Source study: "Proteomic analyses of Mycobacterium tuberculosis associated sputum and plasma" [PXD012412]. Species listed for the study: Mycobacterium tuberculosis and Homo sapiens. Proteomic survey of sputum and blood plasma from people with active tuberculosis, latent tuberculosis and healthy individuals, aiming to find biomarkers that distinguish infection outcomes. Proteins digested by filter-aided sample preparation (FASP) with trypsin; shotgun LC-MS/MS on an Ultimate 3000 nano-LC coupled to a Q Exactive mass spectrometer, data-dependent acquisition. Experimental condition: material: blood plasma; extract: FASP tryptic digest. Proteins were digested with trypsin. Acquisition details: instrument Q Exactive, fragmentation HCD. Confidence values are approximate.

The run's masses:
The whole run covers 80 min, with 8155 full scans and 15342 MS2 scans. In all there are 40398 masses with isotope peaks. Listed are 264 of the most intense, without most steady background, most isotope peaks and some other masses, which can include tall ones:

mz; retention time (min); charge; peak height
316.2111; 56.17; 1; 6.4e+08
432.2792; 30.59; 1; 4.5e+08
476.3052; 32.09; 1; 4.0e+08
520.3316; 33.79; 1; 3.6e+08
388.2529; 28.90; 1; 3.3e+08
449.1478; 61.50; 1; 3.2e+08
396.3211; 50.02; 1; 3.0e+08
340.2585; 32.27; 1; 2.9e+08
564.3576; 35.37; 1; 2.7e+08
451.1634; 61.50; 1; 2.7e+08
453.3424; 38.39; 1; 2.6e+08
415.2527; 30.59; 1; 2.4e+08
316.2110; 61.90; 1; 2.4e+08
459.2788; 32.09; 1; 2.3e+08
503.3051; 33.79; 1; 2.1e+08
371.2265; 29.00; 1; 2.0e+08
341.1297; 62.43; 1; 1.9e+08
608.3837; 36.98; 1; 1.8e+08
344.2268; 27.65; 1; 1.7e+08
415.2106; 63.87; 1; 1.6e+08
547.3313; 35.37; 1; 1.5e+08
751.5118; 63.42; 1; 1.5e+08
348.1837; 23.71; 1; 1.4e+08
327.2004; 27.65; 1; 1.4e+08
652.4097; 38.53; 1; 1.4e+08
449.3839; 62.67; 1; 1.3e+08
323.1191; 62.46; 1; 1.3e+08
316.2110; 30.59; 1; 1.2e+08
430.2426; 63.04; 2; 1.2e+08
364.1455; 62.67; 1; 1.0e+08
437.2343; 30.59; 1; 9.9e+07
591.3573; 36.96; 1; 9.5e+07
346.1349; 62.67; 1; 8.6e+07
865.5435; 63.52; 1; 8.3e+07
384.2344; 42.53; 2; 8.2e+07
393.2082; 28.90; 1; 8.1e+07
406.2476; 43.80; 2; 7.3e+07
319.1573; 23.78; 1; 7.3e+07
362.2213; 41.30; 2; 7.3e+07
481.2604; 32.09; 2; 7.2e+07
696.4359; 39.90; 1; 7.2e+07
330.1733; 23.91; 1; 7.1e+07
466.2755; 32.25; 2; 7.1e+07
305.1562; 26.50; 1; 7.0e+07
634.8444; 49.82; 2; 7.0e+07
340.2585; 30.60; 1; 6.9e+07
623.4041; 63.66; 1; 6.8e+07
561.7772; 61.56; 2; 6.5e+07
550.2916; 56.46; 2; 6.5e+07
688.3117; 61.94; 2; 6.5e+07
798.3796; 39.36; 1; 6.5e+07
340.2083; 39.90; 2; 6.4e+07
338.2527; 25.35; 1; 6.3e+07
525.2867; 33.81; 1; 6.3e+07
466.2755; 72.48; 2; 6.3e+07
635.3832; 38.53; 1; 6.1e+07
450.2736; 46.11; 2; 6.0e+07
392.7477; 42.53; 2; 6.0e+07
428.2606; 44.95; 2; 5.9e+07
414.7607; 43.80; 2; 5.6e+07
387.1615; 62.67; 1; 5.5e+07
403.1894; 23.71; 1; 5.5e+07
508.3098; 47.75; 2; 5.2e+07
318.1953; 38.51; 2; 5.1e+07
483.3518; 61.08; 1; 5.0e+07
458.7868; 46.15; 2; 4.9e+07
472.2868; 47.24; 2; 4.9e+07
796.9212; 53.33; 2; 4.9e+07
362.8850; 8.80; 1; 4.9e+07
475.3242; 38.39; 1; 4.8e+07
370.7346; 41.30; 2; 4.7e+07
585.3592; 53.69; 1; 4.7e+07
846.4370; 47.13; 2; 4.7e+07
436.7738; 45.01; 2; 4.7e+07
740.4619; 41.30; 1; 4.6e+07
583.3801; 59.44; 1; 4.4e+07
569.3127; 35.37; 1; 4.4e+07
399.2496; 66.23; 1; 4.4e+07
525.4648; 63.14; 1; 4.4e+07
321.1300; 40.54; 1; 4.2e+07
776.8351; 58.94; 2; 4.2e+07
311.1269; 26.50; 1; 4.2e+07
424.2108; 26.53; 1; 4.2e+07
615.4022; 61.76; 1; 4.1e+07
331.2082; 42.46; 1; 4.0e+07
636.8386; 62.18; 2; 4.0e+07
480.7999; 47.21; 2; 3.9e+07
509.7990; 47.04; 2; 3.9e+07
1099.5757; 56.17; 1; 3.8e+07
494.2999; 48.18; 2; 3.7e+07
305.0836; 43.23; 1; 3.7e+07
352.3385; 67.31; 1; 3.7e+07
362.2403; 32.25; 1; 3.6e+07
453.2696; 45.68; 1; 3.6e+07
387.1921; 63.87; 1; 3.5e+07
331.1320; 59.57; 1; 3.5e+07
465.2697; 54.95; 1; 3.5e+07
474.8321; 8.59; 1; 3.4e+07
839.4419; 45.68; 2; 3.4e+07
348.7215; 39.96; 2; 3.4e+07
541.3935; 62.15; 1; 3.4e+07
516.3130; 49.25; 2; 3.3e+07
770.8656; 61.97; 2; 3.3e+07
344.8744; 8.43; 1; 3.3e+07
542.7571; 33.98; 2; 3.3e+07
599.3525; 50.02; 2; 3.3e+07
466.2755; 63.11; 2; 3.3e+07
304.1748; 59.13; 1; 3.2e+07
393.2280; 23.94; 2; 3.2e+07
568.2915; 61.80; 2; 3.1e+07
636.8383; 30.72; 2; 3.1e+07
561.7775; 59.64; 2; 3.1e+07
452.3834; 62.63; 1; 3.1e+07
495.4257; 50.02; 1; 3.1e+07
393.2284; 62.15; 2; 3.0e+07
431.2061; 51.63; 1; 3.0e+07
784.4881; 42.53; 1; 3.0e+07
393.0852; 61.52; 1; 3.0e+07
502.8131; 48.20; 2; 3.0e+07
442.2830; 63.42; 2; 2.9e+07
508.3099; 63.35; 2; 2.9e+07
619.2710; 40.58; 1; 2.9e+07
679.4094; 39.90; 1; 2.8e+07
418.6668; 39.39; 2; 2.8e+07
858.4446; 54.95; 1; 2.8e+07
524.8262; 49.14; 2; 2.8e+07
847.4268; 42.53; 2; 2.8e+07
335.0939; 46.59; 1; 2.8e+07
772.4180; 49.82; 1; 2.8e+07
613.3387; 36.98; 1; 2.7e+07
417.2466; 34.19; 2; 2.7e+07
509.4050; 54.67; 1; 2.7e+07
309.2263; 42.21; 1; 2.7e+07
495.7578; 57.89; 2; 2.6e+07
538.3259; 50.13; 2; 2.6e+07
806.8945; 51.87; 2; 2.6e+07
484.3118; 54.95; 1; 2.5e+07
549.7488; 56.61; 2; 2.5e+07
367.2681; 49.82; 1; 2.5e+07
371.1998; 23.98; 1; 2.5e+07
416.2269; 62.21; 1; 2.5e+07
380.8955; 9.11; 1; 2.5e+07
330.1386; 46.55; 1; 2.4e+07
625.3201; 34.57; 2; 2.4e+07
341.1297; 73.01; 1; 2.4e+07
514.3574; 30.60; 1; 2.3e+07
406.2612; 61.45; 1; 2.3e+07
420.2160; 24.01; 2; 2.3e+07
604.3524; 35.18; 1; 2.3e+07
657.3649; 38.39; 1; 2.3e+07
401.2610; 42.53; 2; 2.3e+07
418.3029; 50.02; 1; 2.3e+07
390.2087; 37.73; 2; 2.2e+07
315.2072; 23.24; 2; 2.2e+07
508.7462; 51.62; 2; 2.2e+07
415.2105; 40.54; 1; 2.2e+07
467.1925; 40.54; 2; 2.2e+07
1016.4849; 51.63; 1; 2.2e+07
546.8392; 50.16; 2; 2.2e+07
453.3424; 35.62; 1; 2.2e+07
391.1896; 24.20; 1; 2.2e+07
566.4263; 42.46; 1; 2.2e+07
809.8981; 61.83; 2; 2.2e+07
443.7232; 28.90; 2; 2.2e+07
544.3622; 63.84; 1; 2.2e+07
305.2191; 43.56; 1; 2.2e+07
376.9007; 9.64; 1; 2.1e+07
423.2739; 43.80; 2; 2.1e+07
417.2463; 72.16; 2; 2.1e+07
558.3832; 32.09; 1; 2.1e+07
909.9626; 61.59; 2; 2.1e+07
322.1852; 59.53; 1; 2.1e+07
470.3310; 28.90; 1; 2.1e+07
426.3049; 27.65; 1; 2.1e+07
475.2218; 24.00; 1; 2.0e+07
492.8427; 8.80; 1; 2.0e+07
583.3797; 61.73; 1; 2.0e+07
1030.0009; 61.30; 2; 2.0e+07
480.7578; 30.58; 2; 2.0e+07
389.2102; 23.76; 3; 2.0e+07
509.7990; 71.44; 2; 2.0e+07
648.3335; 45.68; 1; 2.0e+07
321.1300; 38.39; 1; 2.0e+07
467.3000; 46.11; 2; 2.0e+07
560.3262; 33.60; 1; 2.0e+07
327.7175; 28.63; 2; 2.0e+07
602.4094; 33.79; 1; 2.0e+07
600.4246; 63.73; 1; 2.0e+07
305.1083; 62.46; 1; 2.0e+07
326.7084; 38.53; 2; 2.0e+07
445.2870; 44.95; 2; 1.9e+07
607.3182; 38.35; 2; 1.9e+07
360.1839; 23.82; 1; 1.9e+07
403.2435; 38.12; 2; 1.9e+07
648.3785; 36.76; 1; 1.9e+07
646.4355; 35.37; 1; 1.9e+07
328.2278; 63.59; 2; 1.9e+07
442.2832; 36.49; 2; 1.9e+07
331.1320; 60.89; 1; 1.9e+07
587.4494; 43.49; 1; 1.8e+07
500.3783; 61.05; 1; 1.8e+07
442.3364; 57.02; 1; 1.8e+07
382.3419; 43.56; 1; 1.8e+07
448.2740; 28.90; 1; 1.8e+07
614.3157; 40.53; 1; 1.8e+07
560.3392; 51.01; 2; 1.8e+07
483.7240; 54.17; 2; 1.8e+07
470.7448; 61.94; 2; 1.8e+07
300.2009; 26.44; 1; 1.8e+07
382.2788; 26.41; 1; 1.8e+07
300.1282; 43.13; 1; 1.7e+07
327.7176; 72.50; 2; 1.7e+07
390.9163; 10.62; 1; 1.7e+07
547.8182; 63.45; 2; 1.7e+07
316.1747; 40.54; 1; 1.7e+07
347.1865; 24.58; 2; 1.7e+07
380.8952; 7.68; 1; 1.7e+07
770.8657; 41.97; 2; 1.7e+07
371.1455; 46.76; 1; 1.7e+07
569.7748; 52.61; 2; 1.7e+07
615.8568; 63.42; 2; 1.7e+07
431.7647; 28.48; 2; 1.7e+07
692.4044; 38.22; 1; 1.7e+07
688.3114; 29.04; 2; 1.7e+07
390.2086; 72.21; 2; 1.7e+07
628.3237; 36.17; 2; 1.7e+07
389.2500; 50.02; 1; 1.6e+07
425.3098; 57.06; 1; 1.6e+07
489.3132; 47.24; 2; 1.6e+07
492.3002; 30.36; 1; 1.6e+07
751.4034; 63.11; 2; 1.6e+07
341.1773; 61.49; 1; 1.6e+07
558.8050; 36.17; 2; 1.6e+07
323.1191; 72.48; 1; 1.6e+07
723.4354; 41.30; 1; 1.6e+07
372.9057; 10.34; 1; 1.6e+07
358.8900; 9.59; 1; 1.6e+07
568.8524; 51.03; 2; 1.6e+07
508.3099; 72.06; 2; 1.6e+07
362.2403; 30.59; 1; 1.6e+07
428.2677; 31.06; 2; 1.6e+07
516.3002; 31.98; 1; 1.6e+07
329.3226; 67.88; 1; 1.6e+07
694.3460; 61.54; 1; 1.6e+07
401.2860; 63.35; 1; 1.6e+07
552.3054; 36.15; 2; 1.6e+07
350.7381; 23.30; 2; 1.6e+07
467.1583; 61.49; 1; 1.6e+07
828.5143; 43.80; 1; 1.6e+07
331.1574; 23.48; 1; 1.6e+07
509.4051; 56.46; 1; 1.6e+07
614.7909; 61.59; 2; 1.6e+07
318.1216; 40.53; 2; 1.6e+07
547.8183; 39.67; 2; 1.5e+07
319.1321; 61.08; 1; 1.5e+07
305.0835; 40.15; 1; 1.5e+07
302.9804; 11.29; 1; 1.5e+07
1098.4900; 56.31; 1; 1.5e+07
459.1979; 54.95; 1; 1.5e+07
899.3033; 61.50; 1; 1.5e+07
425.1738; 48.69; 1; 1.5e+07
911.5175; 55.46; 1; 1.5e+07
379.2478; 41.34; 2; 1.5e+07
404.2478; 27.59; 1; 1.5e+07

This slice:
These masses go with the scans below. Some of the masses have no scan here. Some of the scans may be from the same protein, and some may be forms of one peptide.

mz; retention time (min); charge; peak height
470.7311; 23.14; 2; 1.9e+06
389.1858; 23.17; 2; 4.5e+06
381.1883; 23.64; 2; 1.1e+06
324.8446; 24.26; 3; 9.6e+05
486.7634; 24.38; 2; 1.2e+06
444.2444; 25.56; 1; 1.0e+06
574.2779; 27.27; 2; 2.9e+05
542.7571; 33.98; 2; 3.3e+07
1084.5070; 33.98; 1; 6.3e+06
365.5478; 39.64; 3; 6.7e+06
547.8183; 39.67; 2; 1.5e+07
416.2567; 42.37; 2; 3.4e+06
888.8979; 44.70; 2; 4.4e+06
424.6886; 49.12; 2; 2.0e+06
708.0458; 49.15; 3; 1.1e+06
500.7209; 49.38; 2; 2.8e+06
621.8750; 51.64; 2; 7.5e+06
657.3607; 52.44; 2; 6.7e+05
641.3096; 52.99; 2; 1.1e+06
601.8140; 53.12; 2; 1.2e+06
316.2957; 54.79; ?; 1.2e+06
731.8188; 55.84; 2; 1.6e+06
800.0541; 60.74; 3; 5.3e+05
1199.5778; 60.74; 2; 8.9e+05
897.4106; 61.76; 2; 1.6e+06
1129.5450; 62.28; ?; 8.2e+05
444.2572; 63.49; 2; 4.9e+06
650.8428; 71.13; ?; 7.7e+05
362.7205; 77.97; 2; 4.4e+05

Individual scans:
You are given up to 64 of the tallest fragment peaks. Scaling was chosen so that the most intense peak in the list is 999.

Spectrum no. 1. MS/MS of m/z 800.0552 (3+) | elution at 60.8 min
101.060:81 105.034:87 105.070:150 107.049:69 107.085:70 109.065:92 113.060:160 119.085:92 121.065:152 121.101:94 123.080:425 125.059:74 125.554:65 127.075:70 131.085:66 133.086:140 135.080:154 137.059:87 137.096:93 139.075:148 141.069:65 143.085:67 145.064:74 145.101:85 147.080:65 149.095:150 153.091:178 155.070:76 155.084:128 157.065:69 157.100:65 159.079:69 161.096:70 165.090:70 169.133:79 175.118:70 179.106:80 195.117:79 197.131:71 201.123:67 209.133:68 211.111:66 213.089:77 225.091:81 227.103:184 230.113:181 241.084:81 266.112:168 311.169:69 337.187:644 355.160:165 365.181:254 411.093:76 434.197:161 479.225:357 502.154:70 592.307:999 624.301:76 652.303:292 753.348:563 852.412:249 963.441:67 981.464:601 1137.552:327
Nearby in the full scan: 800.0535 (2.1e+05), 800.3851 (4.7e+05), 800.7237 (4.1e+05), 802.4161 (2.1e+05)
Peptide: [Gln->pyro-Glu]-QGPVNLLSDPEQGVEVTGQYER (probable, 90%)
Ions assigned:
175.118	y1
201.123	internal LS
227.103	internal PE
266.112	b3
311.169	internal PVN
337.187	a4
355.160	internal PEQ
365.181	b4
479.225	b5
592.307	b6
624.301	y11-H2O²⁺
652.303	y5
753.348	y6
852.412	y7
963.441	y8-H2O
981.464	y8
1137.552	y10

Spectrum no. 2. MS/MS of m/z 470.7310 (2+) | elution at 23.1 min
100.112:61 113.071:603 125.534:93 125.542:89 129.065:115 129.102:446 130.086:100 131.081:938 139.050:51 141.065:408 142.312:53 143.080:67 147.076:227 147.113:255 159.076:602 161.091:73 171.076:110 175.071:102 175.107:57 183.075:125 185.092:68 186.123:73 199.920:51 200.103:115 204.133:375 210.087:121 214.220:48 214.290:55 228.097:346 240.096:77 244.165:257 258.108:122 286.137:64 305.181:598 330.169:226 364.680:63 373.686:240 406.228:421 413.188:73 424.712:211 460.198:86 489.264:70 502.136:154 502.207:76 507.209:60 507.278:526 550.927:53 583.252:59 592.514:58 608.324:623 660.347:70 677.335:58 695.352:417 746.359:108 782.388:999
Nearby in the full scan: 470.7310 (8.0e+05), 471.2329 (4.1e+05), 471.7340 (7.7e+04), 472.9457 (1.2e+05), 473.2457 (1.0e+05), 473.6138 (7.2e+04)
Peptide: GTSSTTTTGK (confident, 99%)
Ions assigned:
129.102	y1-H2O
130.086	y1-NH3
131.081	a2
141.065	b2-H2O
147.076	internal SS-CO
147.113	y1
159.076	b2
175.071	internal SS
186.123	y2-H2O
204.133	y2
228.097	b3-H2O
305.181	y3
406.228	y4
489.264	y5-H2O
507.278	y5
608.324	y6
695.352	y7
782.388	y8

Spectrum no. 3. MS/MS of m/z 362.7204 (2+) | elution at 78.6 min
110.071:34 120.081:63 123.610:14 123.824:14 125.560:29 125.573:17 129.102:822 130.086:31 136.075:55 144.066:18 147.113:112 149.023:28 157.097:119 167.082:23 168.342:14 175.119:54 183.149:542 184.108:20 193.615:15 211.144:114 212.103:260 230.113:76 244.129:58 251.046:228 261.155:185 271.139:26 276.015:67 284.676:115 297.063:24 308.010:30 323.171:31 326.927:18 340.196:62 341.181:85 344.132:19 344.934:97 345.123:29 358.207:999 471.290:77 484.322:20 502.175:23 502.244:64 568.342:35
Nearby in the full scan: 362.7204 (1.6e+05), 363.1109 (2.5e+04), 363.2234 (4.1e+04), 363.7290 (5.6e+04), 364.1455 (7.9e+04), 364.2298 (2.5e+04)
Peptide: GVPIPNK (confident, 99%)
Ions assigned:
129.102	a2
130.086	y1-NH3
147.113	y1
157.097	b2
183.149	internal PI-CO
184.108	internal PN-CO
211.144	internal PI
212.103	internal PN
244.129	y2-NH3
261.155	y2
284.676	y5²⁺
340.196	y3-H2O
341.181	y3-NH3
358.207	y3
471.290	y4
568.342	y5

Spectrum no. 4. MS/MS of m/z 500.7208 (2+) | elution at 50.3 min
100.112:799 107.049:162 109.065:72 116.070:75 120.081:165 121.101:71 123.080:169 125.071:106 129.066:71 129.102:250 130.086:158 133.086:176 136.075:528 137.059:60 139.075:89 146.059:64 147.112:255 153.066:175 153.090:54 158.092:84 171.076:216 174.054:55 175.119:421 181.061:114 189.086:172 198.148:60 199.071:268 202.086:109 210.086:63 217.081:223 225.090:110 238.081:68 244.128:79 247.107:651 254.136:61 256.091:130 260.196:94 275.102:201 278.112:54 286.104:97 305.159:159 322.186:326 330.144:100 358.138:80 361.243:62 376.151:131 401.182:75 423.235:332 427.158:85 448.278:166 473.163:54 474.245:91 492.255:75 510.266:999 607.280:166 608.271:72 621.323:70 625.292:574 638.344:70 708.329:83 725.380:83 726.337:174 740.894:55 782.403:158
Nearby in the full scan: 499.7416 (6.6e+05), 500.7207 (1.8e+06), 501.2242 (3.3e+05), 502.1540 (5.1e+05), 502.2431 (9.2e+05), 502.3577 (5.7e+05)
Peptide: [Gln->pyro-Glu]-QYTDSTFR (confident, 99%)
Ions assigned:
120.081	F immonium
136.075	Y immonium
158.092	y1-NH3
171.076	internal ST-H2O
175.119	y1
189.086	internal ST
199.071	internal TD-H2O
217.081	internal TD
247.107	a2
275.102	b2
305.159	y2-NH3
322.186	y2
358.138	b3-H2O
376.151	b3
423.235	y3
473.163	b4-H2O
492.255	y4-H2O
510.266	y4
607.280	y5-H2O
608.271	y5-NH3
625.292	y5
708.329	y6-H2O
726.337	y6

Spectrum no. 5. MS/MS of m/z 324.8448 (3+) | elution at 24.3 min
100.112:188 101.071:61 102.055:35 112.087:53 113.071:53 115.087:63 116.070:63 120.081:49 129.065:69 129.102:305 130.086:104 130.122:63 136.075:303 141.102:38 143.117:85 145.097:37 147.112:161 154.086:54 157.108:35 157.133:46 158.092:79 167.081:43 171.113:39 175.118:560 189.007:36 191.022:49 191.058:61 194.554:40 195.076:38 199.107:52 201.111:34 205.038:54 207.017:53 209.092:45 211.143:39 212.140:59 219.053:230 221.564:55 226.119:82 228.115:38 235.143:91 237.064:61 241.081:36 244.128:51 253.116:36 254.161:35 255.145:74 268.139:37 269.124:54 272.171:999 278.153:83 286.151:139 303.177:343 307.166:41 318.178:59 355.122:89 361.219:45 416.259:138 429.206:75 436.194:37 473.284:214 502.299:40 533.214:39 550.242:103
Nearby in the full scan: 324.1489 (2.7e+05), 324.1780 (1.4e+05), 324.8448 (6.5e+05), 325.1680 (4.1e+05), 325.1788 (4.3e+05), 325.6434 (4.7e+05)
Peptide: DKGQAGLQR (confident, 98%)
Ions assigned:
101.071	Q immonium
112.087	R-NH3 immonium
157.108	y1-H2O
158.092	y1-NH3
175.118	y1
226.119	b2-H2O
244.128	b2
286.151	y2-NH3
303.177	y2
416.259	y3
429.206	b4
473.284	y4

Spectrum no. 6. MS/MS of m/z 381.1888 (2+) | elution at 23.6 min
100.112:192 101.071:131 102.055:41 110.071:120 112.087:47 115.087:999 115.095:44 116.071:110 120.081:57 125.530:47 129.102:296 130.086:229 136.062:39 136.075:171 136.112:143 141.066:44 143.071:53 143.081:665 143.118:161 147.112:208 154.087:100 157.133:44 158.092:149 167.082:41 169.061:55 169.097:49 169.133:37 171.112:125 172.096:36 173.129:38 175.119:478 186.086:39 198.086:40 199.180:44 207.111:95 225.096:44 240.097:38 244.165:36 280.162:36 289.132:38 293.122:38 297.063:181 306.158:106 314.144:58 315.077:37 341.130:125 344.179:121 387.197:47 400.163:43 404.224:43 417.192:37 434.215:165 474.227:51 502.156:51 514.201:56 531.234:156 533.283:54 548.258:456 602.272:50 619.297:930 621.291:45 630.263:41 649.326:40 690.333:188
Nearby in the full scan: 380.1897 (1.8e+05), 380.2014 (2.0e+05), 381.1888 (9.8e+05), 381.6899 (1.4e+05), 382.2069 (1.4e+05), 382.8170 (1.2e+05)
Peptide: AAANQMR (confident, 99%)
Ions assigned:
101.071	Q immonium
112.087	R-NH3 immonium
115.087	a2
143.081	b2
158.092	y1-NH3
175.119	y1
186.086	internal AN
289.132	y2-NH3
306.158	y2
314.144	internal ANQ
417.192	y3-NH3
434.215	y3
531.234	y4-NH3
548.258	y4
602.272	y5-NH3
619.297	y5
690.333	y6

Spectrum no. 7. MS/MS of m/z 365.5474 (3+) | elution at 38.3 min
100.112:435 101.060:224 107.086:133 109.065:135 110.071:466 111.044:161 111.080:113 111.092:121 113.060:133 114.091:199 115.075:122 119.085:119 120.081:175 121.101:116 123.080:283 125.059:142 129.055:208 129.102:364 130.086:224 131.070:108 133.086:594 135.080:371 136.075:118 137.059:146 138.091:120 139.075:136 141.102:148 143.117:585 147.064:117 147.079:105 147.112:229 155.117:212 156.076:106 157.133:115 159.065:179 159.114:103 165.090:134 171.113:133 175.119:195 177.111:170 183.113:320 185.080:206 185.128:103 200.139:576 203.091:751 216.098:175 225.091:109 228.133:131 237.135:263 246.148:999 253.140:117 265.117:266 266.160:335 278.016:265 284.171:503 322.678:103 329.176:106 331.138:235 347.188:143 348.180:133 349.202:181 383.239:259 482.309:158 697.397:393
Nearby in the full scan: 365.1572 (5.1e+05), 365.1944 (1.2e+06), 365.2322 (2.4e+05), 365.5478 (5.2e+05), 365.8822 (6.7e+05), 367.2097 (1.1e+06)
Peptide: NLAVSQVVHK (confident, 99%)
Ions assigned:
110.071	H immonium
129.102	y1-H2O
130.086	y1-NH3
147.112	y1
200.139	a2
228.133	b2
266.160	y2-H2O
284.171	y2
349.202	y6²⁺
383.239	y3
482.309	y4
697.397	y6

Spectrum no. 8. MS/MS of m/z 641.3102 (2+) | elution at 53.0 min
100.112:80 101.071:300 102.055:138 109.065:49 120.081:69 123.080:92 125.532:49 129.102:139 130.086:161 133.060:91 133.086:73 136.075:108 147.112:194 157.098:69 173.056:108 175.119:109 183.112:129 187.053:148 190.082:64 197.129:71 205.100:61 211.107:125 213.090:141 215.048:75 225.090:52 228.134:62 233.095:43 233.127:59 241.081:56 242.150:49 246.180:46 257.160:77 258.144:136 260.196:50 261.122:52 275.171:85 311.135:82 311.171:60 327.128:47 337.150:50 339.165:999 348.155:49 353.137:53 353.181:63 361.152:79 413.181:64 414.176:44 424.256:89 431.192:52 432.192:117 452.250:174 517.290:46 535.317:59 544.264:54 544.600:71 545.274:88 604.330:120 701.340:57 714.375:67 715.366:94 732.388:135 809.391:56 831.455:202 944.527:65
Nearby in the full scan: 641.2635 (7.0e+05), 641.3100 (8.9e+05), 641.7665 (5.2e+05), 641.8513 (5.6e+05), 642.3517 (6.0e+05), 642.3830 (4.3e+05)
Peptide: TMQALPYSTVGN (probable, 85%)
Ions assigned:
101.071	Q immonium
133.060	y1
136.075	Y immonium
173.056	y2-NH3
190.082	y2
205.100	a2
233.095	b2
361.152	b3
414.176	b4-H2O
432.192	b4
545.274	b5

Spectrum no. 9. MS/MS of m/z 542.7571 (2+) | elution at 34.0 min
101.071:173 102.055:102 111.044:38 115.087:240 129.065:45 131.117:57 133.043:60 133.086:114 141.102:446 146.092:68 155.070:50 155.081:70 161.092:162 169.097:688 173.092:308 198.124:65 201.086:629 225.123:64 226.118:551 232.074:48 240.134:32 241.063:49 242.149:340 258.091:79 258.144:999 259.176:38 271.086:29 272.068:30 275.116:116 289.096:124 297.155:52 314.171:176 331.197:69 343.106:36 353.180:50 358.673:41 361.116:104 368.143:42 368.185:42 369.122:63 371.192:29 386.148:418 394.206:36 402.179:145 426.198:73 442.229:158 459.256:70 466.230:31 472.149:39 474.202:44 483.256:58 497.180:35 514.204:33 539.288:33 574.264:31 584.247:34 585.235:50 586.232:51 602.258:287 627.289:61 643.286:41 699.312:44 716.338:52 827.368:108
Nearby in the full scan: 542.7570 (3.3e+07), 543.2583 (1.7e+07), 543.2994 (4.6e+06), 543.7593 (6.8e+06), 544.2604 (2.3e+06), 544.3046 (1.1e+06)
Peptide: AELQC[Carbamidomethyl]PQPAA (confident, 99%)
Ions assigned:
101.071	Q immonium
102.055	E immonium
133.043	C(cam) immonium
161.092	y2
173.092	a2
201.086	b2
240.134	y3-H2O
258.144	y3
297.155	internal QPA
314.171	b3
353.180	internal ELQ-H2O
371.192	internal ELQ
386.148	internal QC[Carbamidomethyl]P
394.206	internal PQPA
402.179	internal LQC[Carbamidomethyl]
442.229	b4
466.230	y5-NH3
483.256	y5
514.204	internal QC[Carbamidomethyl]PQ
574.264	a5
584.247	b5-H2O
585.235	b5-NH3
602.258	b5
643.286	y6
699.312	b6
827.368	b7

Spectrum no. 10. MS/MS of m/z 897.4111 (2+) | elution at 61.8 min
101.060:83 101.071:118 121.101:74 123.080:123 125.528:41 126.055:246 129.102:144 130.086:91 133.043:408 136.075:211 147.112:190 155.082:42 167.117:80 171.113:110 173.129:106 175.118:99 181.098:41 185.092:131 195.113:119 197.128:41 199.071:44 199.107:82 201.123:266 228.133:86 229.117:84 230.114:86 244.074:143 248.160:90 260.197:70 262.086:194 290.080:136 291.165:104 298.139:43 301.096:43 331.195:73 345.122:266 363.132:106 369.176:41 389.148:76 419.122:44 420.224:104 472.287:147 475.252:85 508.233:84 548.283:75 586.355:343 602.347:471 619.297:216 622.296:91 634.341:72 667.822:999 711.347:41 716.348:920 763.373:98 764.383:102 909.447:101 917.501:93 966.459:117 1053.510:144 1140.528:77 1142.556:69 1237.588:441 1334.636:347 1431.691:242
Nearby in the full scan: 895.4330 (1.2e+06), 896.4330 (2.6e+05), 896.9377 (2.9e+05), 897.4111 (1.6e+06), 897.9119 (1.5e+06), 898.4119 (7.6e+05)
Peptide: C[Carbamidomethyl]TTPPPSSGPTYQC[Carbamidomethyl]LK (confident, 99%)
Ions assigned:
101.071	Q immonium
129.102	y1-H2O
130.086	y1-NH3
133.043	a1
136.075	Y immonium
147.112	y1
155.082	internal GP
167.117	internal PP-CO
171.113	internal TP-CO
181.098	internal TP-H2O
185.092	internal PS
195.113	internal PP
199.107	internal TP
244.074	b2-H2O
260.197	y2
262.086	b2
345.122	b3-H2O
363.132	b3
369.176	internal PPSS
420.224	y3
548.283	y4
619.297	y11²⁺
667.822	y12²⁺
711.347	y5
716.348	y13²⁺
909.447	y7
966.459	y8
1053.510	y9
1140.528	y10
1237.588	y11
1334.636	y12
1431.691	y13

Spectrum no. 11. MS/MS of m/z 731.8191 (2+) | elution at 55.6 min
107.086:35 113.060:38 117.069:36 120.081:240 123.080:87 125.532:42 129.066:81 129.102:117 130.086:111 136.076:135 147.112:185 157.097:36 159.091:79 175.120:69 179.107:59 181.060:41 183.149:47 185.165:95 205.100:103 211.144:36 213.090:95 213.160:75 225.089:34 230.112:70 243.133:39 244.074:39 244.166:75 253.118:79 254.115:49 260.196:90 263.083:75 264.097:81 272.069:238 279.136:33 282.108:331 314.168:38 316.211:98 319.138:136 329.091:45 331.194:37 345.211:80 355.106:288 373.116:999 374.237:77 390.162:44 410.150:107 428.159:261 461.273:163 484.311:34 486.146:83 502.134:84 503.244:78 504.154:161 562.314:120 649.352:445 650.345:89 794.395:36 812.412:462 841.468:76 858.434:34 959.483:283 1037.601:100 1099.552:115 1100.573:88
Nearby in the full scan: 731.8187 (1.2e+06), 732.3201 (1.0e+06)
Peptide: [Gln->pyro-Glu]-QC[Carbamidomethyl]TMFYSTSNIK (confident, 99%)
Ions assigned:
120.081	F immonium
129.102	y1-H2O
130.086	y1-NH3
136.076	Y immonium
147.112	y1
244.074	a2
260.196	y2
272.069	b2
355.106	b3-H2O
373.116	b3
374.237	y3
390.162	internal STSN
461.273	y4
486.146	b4-H2O
504.154	b4
562.314	y5
649.352	y6
794.395	y7-H2O
812.412	y7
959.483	y8

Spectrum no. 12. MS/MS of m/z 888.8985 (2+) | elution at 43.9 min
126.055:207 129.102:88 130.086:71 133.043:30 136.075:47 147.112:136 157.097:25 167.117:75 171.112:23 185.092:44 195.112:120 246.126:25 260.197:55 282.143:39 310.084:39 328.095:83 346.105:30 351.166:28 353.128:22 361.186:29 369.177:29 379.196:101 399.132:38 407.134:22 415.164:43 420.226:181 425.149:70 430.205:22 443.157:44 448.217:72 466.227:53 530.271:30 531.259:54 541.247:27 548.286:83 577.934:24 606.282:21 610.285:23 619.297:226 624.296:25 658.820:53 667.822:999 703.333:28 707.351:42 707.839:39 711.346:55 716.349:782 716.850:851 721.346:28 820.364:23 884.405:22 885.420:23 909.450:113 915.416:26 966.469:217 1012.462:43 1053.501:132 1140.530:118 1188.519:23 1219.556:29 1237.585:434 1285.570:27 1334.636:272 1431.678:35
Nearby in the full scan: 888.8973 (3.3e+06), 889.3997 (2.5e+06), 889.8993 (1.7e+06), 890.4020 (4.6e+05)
Relative to scan 10, the neutral mass is about 17.03 Da lighter. The peaks in common include that scan's y9, y10, y11, y11²⁺, y12, y12²⁺, y13 and y13²⁺. Shifted by that mass: scan 10's b3 to 346.105.
Peptide: C[Pyro-carbamidomethyl]TTPPPSSGPTYQC[Carbamidomethyl]LK (likely, 70%)
Ions assigned:
129.102	y1-H2O
130.086	y1-NH3
133.043	C(cam) immonium
136.075	Y immonium
147.112	y1
157.097	internal PS-CO
167.117	internal PP-CO
185.092	internal PS
195.112	internal PP
260.197	y2
282.143	internal PPS
328.095	b3-H2O
346.105	b3
369.177	internal PPSS
379.196	internal PPPS
415.164	a4
420.226	y3
425.149	b4-H2O
443.157	b4
466.227	internal PPPSS
530.271	y4-H2O
531.259	y4-NH3
548.286	y4
610.285	y11-H2O²⁺
619.297	y11²⁺
658.820	y12-H2O²⁺
667.822	y12²⁺
707.839	y13-NH3²⁺
711.346	y5
716.349	y13²⁺
716.850	y13²⁺ iso1
909.450	y7
966.469	y8
1053.501	y9
1140.530	y10
1237.585	y11
1334.636	y12
1431.678	y13

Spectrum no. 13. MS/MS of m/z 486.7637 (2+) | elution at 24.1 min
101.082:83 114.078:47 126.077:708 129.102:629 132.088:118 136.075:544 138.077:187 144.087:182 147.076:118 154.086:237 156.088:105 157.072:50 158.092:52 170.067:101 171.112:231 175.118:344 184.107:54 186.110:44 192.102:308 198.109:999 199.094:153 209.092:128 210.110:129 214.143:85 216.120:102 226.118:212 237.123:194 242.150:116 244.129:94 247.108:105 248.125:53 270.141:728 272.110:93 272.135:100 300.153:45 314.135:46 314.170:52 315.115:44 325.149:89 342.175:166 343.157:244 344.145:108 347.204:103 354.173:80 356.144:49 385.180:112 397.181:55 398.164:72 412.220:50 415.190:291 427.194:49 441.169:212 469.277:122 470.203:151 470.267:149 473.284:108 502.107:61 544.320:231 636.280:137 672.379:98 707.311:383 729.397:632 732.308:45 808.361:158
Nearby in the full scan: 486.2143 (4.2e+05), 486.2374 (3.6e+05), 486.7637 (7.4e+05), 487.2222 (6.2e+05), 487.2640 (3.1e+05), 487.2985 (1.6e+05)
The same neutral mass as scan 5, in a different charge state and at about the same time. Recurring here: scan 5's b2, y1 and y4.
Peptide: DKGQAGLQR (confident, 99%)
Ions assigned:
158.092	y1-NH3
175.118	y1
226.118	b2-H2O
244.129	b2
473.284	y4
544.320	y5
672.379	y6
729.397	y7

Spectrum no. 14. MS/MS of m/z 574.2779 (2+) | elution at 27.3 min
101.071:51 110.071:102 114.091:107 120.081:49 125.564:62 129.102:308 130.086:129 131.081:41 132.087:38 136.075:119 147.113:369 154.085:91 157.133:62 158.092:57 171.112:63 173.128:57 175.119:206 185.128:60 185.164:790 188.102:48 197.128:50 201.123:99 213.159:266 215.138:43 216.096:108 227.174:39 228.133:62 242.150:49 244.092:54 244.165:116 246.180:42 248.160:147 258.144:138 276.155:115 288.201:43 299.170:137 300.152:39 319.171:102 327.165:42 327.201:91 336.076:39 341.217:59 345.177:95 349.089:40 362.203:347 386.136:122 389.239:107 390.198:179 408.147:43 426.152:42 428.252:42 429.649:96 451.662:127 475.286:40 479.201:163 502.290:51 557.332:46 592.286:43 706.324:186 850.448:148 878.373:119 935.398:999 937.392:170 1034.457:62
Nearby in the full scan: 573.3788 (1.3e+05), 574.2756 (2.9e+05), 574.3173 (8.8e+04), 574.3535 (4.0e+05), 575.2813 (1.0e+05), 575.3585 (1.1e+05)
Peptide: LVGGDNLC[Carbamidomethyl]SGR (confident, 99%)
Ions assigned:
158.092	y1-NH3
175.119	y1
185.164	a2
213.159	b2
319.171	y3
327.201	b4
479.201	y4
592.286	y5
706.324	y6
878.373	y8
935.398	y9
1034.457	y10

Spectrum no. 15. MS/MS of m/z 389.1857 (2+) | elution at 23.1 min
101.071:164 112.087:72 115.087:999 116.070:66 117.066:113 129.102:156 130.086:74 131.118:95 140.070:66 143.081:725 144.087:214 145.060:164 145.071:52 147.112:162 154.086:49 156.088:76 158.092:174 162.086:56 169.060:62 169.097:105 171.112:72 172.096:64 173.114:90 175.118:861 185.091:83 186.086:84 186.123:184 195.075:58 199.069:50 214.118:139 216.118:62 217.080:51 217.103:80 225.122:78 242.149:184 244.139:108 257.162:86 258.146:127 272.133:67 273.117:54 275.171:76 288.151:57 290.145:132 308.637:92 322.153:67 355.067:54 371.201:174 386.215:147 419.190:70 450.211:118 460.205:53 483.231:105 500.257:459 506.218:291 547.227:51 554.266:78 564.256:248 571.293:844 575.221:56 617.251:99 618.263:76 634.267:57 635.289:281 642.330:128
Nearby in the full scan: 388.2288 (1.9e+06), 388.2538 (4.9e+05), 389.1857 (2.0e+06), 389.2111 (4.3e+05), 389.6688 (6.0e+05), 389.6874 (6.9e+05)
Against scan 6, the neutral mass is about 15.99 Da heavier. The peaks in common include scan 6's b2 and y1. Shifted by that mass: that scan's y2 to 322.153, y3 to 450.211, y4 to 564.256, y5 to 635.289.
Peptide: AAANQM[Oxidation]R (confident, 99%)
Ions assigned:
101.071	Q immonium
112.087	R-NH3 immonium
115.087	a2
143.081	b2
158.092	y1-NH3
175.118	y1
186.123	a3
214.118	b3
322.153	y2
386.215	y3-CH4SO
450.211	y3
500.257	y4-CH4SO
547.227	y4-NH3
564.256	y4
571.293	y5-CH4SO
618.263	y5-NH3
635.289	y5
642.330	y6-CH4SO

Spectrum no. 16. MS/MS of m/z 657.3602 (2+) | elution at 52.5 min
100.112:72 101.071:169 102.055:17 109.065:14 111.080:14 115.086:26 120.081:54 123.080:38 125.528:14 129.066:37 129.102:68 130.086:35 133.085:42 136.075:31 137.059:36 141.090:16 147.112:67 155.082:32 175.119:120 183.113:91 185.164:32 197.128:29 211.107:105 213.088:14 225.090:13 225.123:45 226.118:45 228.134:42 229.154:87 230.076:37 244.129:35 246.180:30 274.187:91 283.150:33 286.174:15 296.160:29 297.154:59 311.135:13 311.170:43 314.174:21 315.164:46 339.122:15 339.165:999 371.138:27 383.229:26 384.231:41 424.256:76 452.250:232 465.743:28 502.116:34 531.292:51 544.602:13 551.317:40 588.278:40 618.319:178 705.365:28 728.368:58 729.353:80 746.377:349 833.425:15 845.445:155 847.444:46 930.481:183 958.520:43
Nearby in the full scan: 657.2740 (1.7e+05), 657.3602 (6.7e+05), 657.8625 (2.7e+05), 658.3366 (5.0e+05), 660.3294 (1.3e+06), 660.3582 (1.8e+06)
Peptide: QVQLVQSGAEVR (confident, 99%)
Ions assigned:
101.071	a1
102.055	E immonium
129.066	internal GA
175.119	y1
211.107	b2-NH3
228.134	b2
274.187	y2
297.154	internal VQS-H2O
315.164	internal VQS
339.165	b3-NH3
452.250	b4-NH3
531.292	y5
551.317	b5-NH3
618.319	y6
728.368	y7-H2O
729.353	y7-NH3
746.377	y7
845.445	y8

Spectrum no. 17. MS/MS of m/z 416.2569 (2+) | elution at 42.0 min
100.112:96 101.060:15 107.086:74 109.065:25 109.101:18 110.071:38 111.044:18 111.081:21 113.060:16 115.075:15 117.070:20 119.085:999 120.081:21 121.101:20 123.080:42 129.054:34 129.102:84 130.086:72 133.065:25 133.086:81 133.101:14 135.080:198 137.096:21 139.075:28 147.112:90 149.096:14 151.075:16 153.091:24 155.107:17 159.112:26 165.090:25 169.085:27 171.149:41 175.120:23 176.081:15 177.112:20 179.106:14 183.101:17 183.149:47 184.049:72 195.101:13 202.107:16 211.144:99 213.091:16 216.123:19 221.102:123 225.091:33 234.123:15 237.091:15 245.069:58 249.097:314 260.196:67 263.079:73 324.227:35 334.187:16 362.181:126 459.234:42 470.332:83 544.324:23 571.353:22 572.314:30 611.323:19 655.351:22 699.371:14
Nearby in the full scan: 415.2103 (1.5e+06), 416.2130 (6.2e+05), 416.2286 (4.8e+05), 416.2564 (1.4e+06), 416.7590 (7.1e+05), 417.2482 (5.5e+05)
Peptide: [Gln->pyro-Glu]-QHLPLIK (confident, 99%)
Ions assigned:
110.071	H immonium
129.102	y1-H2O
130.086	y1-NH3
147.112	y1
221.102	a2
249.097	b2
260.196	y2
324.227	internal LPL
334.187	a3
362.181	b3
459.234	b4
470.332	y4
544.324	a5
572.314	b5

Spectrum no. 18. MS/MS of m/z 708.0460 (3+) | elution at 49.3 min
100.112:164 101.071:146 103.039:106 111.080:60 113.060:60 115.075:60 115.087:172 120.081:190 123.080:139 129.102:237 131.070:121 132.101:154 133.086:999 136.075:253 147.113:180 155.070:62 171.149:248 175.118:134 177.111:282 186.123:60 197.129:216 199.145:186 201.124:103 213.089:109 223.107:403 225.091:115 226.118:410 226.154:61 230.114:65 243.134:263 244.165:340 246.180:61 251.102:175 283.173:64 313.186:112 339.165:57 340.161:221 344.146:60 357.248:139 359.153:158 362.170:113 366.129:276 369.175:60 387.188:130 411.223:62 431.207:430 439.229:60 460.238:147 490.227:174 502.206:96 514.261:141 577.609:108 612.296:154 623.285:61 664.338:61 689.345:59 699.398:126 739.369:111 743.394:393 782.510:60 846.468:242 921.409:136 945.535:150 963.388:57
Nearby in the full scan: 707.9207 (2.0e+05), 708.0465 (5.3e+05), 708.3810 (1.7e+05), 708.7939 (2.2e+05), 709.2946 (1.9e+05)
Peptide: VVNNSPQPQNVVFDVQIPK (confident, 99%)
Ions assigned:
101.071	Q immonium
120.081	F immonium
129.102	y1-H2O
147.113	y1
171.149	a2
199.145	b2
226.154	y2-H2O
244.165	y2
313.186	b3
340.161	internal PQN
357.248	y3
362.170	internal VFD
439.229	internal PQNV
490.227	internal FDVQ
514.261	b5
664.338	internal PQPQNV
699.398	y6
739.369	b7
846.468	y7
945.535	y8

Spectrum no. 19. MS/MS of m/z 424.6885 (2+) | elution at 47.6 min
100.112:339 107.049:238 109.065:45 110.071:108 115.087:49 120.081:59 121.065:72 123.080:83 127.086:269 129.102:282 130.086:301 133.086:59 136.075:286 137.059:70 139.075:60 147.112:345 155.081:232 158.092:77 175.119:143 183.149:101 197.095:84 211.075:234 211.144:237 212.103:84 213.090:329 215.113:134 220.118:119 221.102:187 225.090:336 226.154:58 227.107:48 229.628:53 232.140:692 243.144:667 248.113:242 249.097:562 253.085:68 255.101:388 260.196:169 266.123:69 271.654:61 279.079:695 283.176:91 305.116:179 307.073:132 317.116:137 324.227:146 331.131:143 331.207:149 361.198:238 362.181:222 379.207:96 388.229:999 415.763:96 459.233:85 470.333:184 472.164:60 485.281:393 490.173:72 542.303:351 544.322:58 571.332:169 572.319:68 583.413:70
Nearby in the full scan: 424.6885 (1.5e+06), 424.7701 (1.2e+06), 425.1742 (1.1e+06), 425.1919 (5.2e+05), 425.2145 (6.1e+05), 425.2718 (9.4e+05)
Peptide: C[Pyro-carbamidomethyl]YGPGVGR (likely, 75%)
Ions assigned:
136.075	Y immonium
158.092	y1-NH3
175.119	y1
212.103	internal GPG
215.113	y2-NH3
232.140	y2
243.144	y5²⁺
271.654	y6²⁺
279.079	a2
307.073	b2
331.207	y3
388.229	y4
485.281	y5
542.303	y6

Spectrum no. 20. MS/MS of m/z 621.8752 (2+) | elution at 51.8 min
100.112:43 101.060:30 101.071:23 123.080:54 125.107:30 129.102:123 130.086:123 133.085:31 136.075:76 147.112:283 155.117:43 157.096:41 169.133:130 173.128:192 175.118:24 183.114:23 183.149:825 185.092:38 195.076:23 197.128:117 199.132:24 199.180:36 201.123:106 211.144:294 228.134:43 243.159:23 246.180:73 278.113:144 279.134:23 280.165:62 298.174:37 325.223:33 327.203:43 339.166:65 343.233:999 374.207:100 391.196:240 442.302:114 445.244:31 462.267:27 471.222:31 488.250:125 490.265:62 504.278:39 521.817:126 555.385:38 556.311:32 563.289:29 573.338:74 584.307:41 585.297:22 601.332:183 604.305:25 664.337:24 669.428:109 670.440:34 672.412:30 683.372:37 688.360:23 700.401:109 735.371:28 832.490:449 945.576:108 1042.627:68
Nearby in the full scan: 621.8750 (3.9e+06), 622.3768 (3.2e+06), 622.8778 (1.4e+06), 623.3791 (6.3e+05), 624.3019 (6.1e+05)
Peptide: LSPIYNLVPVK (confident, 99%)
Ions assigned:
129.102	y1-H2O
130.086	y1-NH3
136.075	Y immonium
147.112	y1
157.096	internal SP-CO
169.133	internal VP-CO
173.128	a2
183.114	b2-H2O
183.149	internal PI-CO
185.092	internal SP
197.128	internal VP
201.123	b2
211.144	internal PI
228.134	internal NL
246.180	y2
278.113	internal YN
280.165	b3-H2O
298.174	b3
325.223	y3-H2O
327.203	internal NLV
343.233	y3
374.207	internal PIY
391.196	internal IYN
442.302	y4
488.250	internal PIYN
490.265	internal YNLV
504.278	internal IYNL
521.817	y9²⁺
555.385	y5
556.311	b5-H2O
601.332	internal PIYNL
669.428	y6
688.360	b6
700.401	internal PIYNLV
832.490	y7
945.576	y8
1042.627	y9

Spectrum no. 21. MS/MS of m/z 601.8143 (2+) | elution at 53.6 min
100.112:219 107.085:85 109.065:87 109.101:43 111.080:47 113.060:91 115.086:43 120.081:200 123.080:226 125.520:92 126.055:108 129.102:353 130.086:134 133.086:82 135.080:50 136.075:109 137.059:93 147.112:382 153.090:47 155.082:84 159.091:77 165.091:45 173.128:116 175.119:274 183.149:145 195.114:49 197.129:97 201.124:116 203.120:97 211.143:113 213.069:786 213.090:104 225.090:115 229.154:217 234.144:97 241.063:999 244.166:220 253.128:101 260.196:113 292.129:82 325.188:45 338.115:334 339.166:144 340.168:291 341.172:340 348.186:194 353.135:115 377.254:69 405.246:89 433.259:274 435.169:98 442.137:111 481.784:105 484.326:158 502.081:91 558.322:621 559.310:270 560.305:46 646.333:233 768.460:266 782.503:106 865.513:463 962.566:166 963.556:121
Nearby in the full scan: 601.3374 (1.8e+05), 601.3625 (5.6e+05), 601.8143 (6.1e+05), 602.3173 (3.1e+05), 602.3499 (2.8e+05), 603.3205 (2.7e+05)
Peptide: C[Pyro-carbamidomethyl]PPPPLPINSK (likely, 75%)
Ions assigned:
129.102	y1-H2O
130.086	y1-NH3
147.112	y1
183.149	internal PL-CO
195.114	internal PP
211.143	internal PL
213.069	a2
234.144	y2
241.063	b2
325.188	internal PIN
338.115	b3
348.186	y3
405.246	internal PPPL
433.259	y8²⁺
435.169	b4
481.784	y9²⁺
558.322	y5
768.460	y7
865.513	y8
962.566	y9

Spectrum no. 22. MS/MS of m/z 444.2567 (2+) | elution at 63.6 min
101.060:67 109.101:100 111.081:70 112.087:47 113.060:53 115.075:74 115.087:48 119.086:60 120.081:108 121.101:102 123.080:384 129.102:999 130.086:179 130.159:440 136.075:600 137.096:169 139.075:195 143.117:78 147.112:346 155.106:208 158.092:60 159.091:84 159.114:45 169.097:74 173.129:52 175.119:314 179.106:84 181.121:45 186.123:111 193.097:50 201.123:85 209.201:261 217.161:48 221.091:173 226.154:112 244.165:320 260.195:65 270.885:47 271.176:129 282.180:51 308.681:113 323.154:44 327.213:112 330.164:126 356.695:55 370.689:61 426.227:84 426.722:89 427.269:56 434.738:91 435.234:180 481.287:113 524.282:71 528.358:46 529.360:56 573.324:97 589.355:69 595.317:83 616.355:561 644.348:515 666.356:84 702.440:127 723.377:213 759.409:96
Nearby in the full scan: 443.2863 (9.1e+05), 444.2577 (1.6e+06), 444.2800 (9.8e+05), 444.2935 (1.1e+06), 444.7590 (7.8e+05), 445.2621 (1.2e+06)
Peptide: AVRPGYPK (confident, 98%)
Ions assigned:
112.087	R-NH3 immonium
129.102	y1-H2O
130.086	y1-NH3
136.075	Y immonium
143.117	a2
147.112	y1
226.154	y2-H2O
244.165	y2
327.213	b3
481.287	b5
616.355	a6
644.348	b6
Likely co-fragmented peptide: YGAATFTR [z=2] - y1 175.119, b2 221.091, y4 524.282, y5 595.317, y6 666.356, y7 723.377

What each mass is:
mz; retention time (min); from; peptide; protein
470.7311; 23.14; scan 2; GTSSTTTTGK; PLG
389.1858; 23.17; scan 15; AAANQM[Oxidation]R; C4A (or a close relative)
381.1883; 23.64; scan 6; AAANQMR; C4A (or a close relative)
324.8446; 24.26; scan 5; DKGQAGLQR; C4A (or a close relative)
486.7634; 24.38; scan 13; DKGQAGLQR; C4A (or a close relative)
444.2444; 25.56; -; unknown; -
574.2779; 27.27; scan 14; LVGGDNLC[Carbamidomethyl]SGR; CD5L
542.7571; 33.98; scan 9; AELQC[Carbamidomethyl]PQPAA; C3
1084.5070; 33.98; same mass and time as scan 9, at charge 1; AELQC[Carbamidomethyl]PQPAA; C3
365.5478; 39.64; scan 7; NLAVSQVVHK; SERPINA3
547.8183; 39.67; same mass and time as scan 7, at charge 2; NLAVSQVVHK; SERPINA3
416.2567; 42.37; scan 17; [Gln->pyro-Glu]-QHLPLIK; FGA
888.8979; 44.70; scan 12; C[Pyro-carbamidomethyl]TTPPPSSGPTYQC[Carbamidomethyl]LK (uncertain); PLG, if the peptide is right
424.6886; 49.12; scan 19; C[Pyro-carbamidomethyl]YGPGVGR (uncertain); CD5L, if the peptide is right
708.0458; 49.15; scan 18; VVNNSPQPQNVVFDVQIPK; ITIH2
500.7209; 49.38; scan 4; [Gln->pyro-Glu]-QYTDSTFR; CP
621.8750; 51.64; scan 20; LSPIYNLVPVK; C9
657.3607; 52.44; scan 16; QVQLVQSGAEVR; Immunoglobulin epsilon heavy chain (P0DOX4)
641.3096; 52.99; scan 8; TMQALPYSTVGN; C3
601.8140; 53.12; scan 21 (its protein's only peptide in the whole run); C[Pyro-carbamidomethyl]PPPPLPINSK (uncertain); F13B, if the peptide is right (rests on one peptide)
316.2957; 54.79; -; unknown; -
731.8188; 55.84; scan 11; [Gln->pyro-Glu]-QC[Carbamidomethyl]TMFYSTSNIK; C5
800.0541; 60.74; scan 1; [Gln->pyro-Glu]-QGPVNLLSDPEQGVEVTGQYER; ITIH4
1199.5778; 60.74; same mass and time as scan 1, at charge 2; [Gln->pyro-Glu]-QGPVNLLSDPEQGVEVTGQYER; ITIH4
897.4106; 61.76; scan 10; C[Carbamidomethyl]TTPPPSSGPTYQC[Carbamidomethyl]LK; PLG
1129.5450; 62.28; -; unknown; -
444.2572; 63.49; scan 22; AVRPGYPK; VTN
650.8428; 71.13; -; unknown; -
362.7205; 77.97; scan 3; GVPIPNK; A2M (or a close relative)

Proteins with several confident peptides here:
- Scans 2 and 10: 2 peptides of Plasminogen (PLG, P00747). These scans cover residues 262-277 and 387-396 of its 810 residues. Scan 12 may belong here too.
- Scans 5, 6, 13 and 15: 2 peptides of Complement C4-A (C4A, P0C0L4). These scans cover residues 748-756 and 1659-1665 of its 1744 residues. Each could also come from a close relative.
- Scans 8 and 9: 2 peptides of Complement C3 (C3, P01024). These scans cover residues 440-451 and 658-667 of its 1663 residues.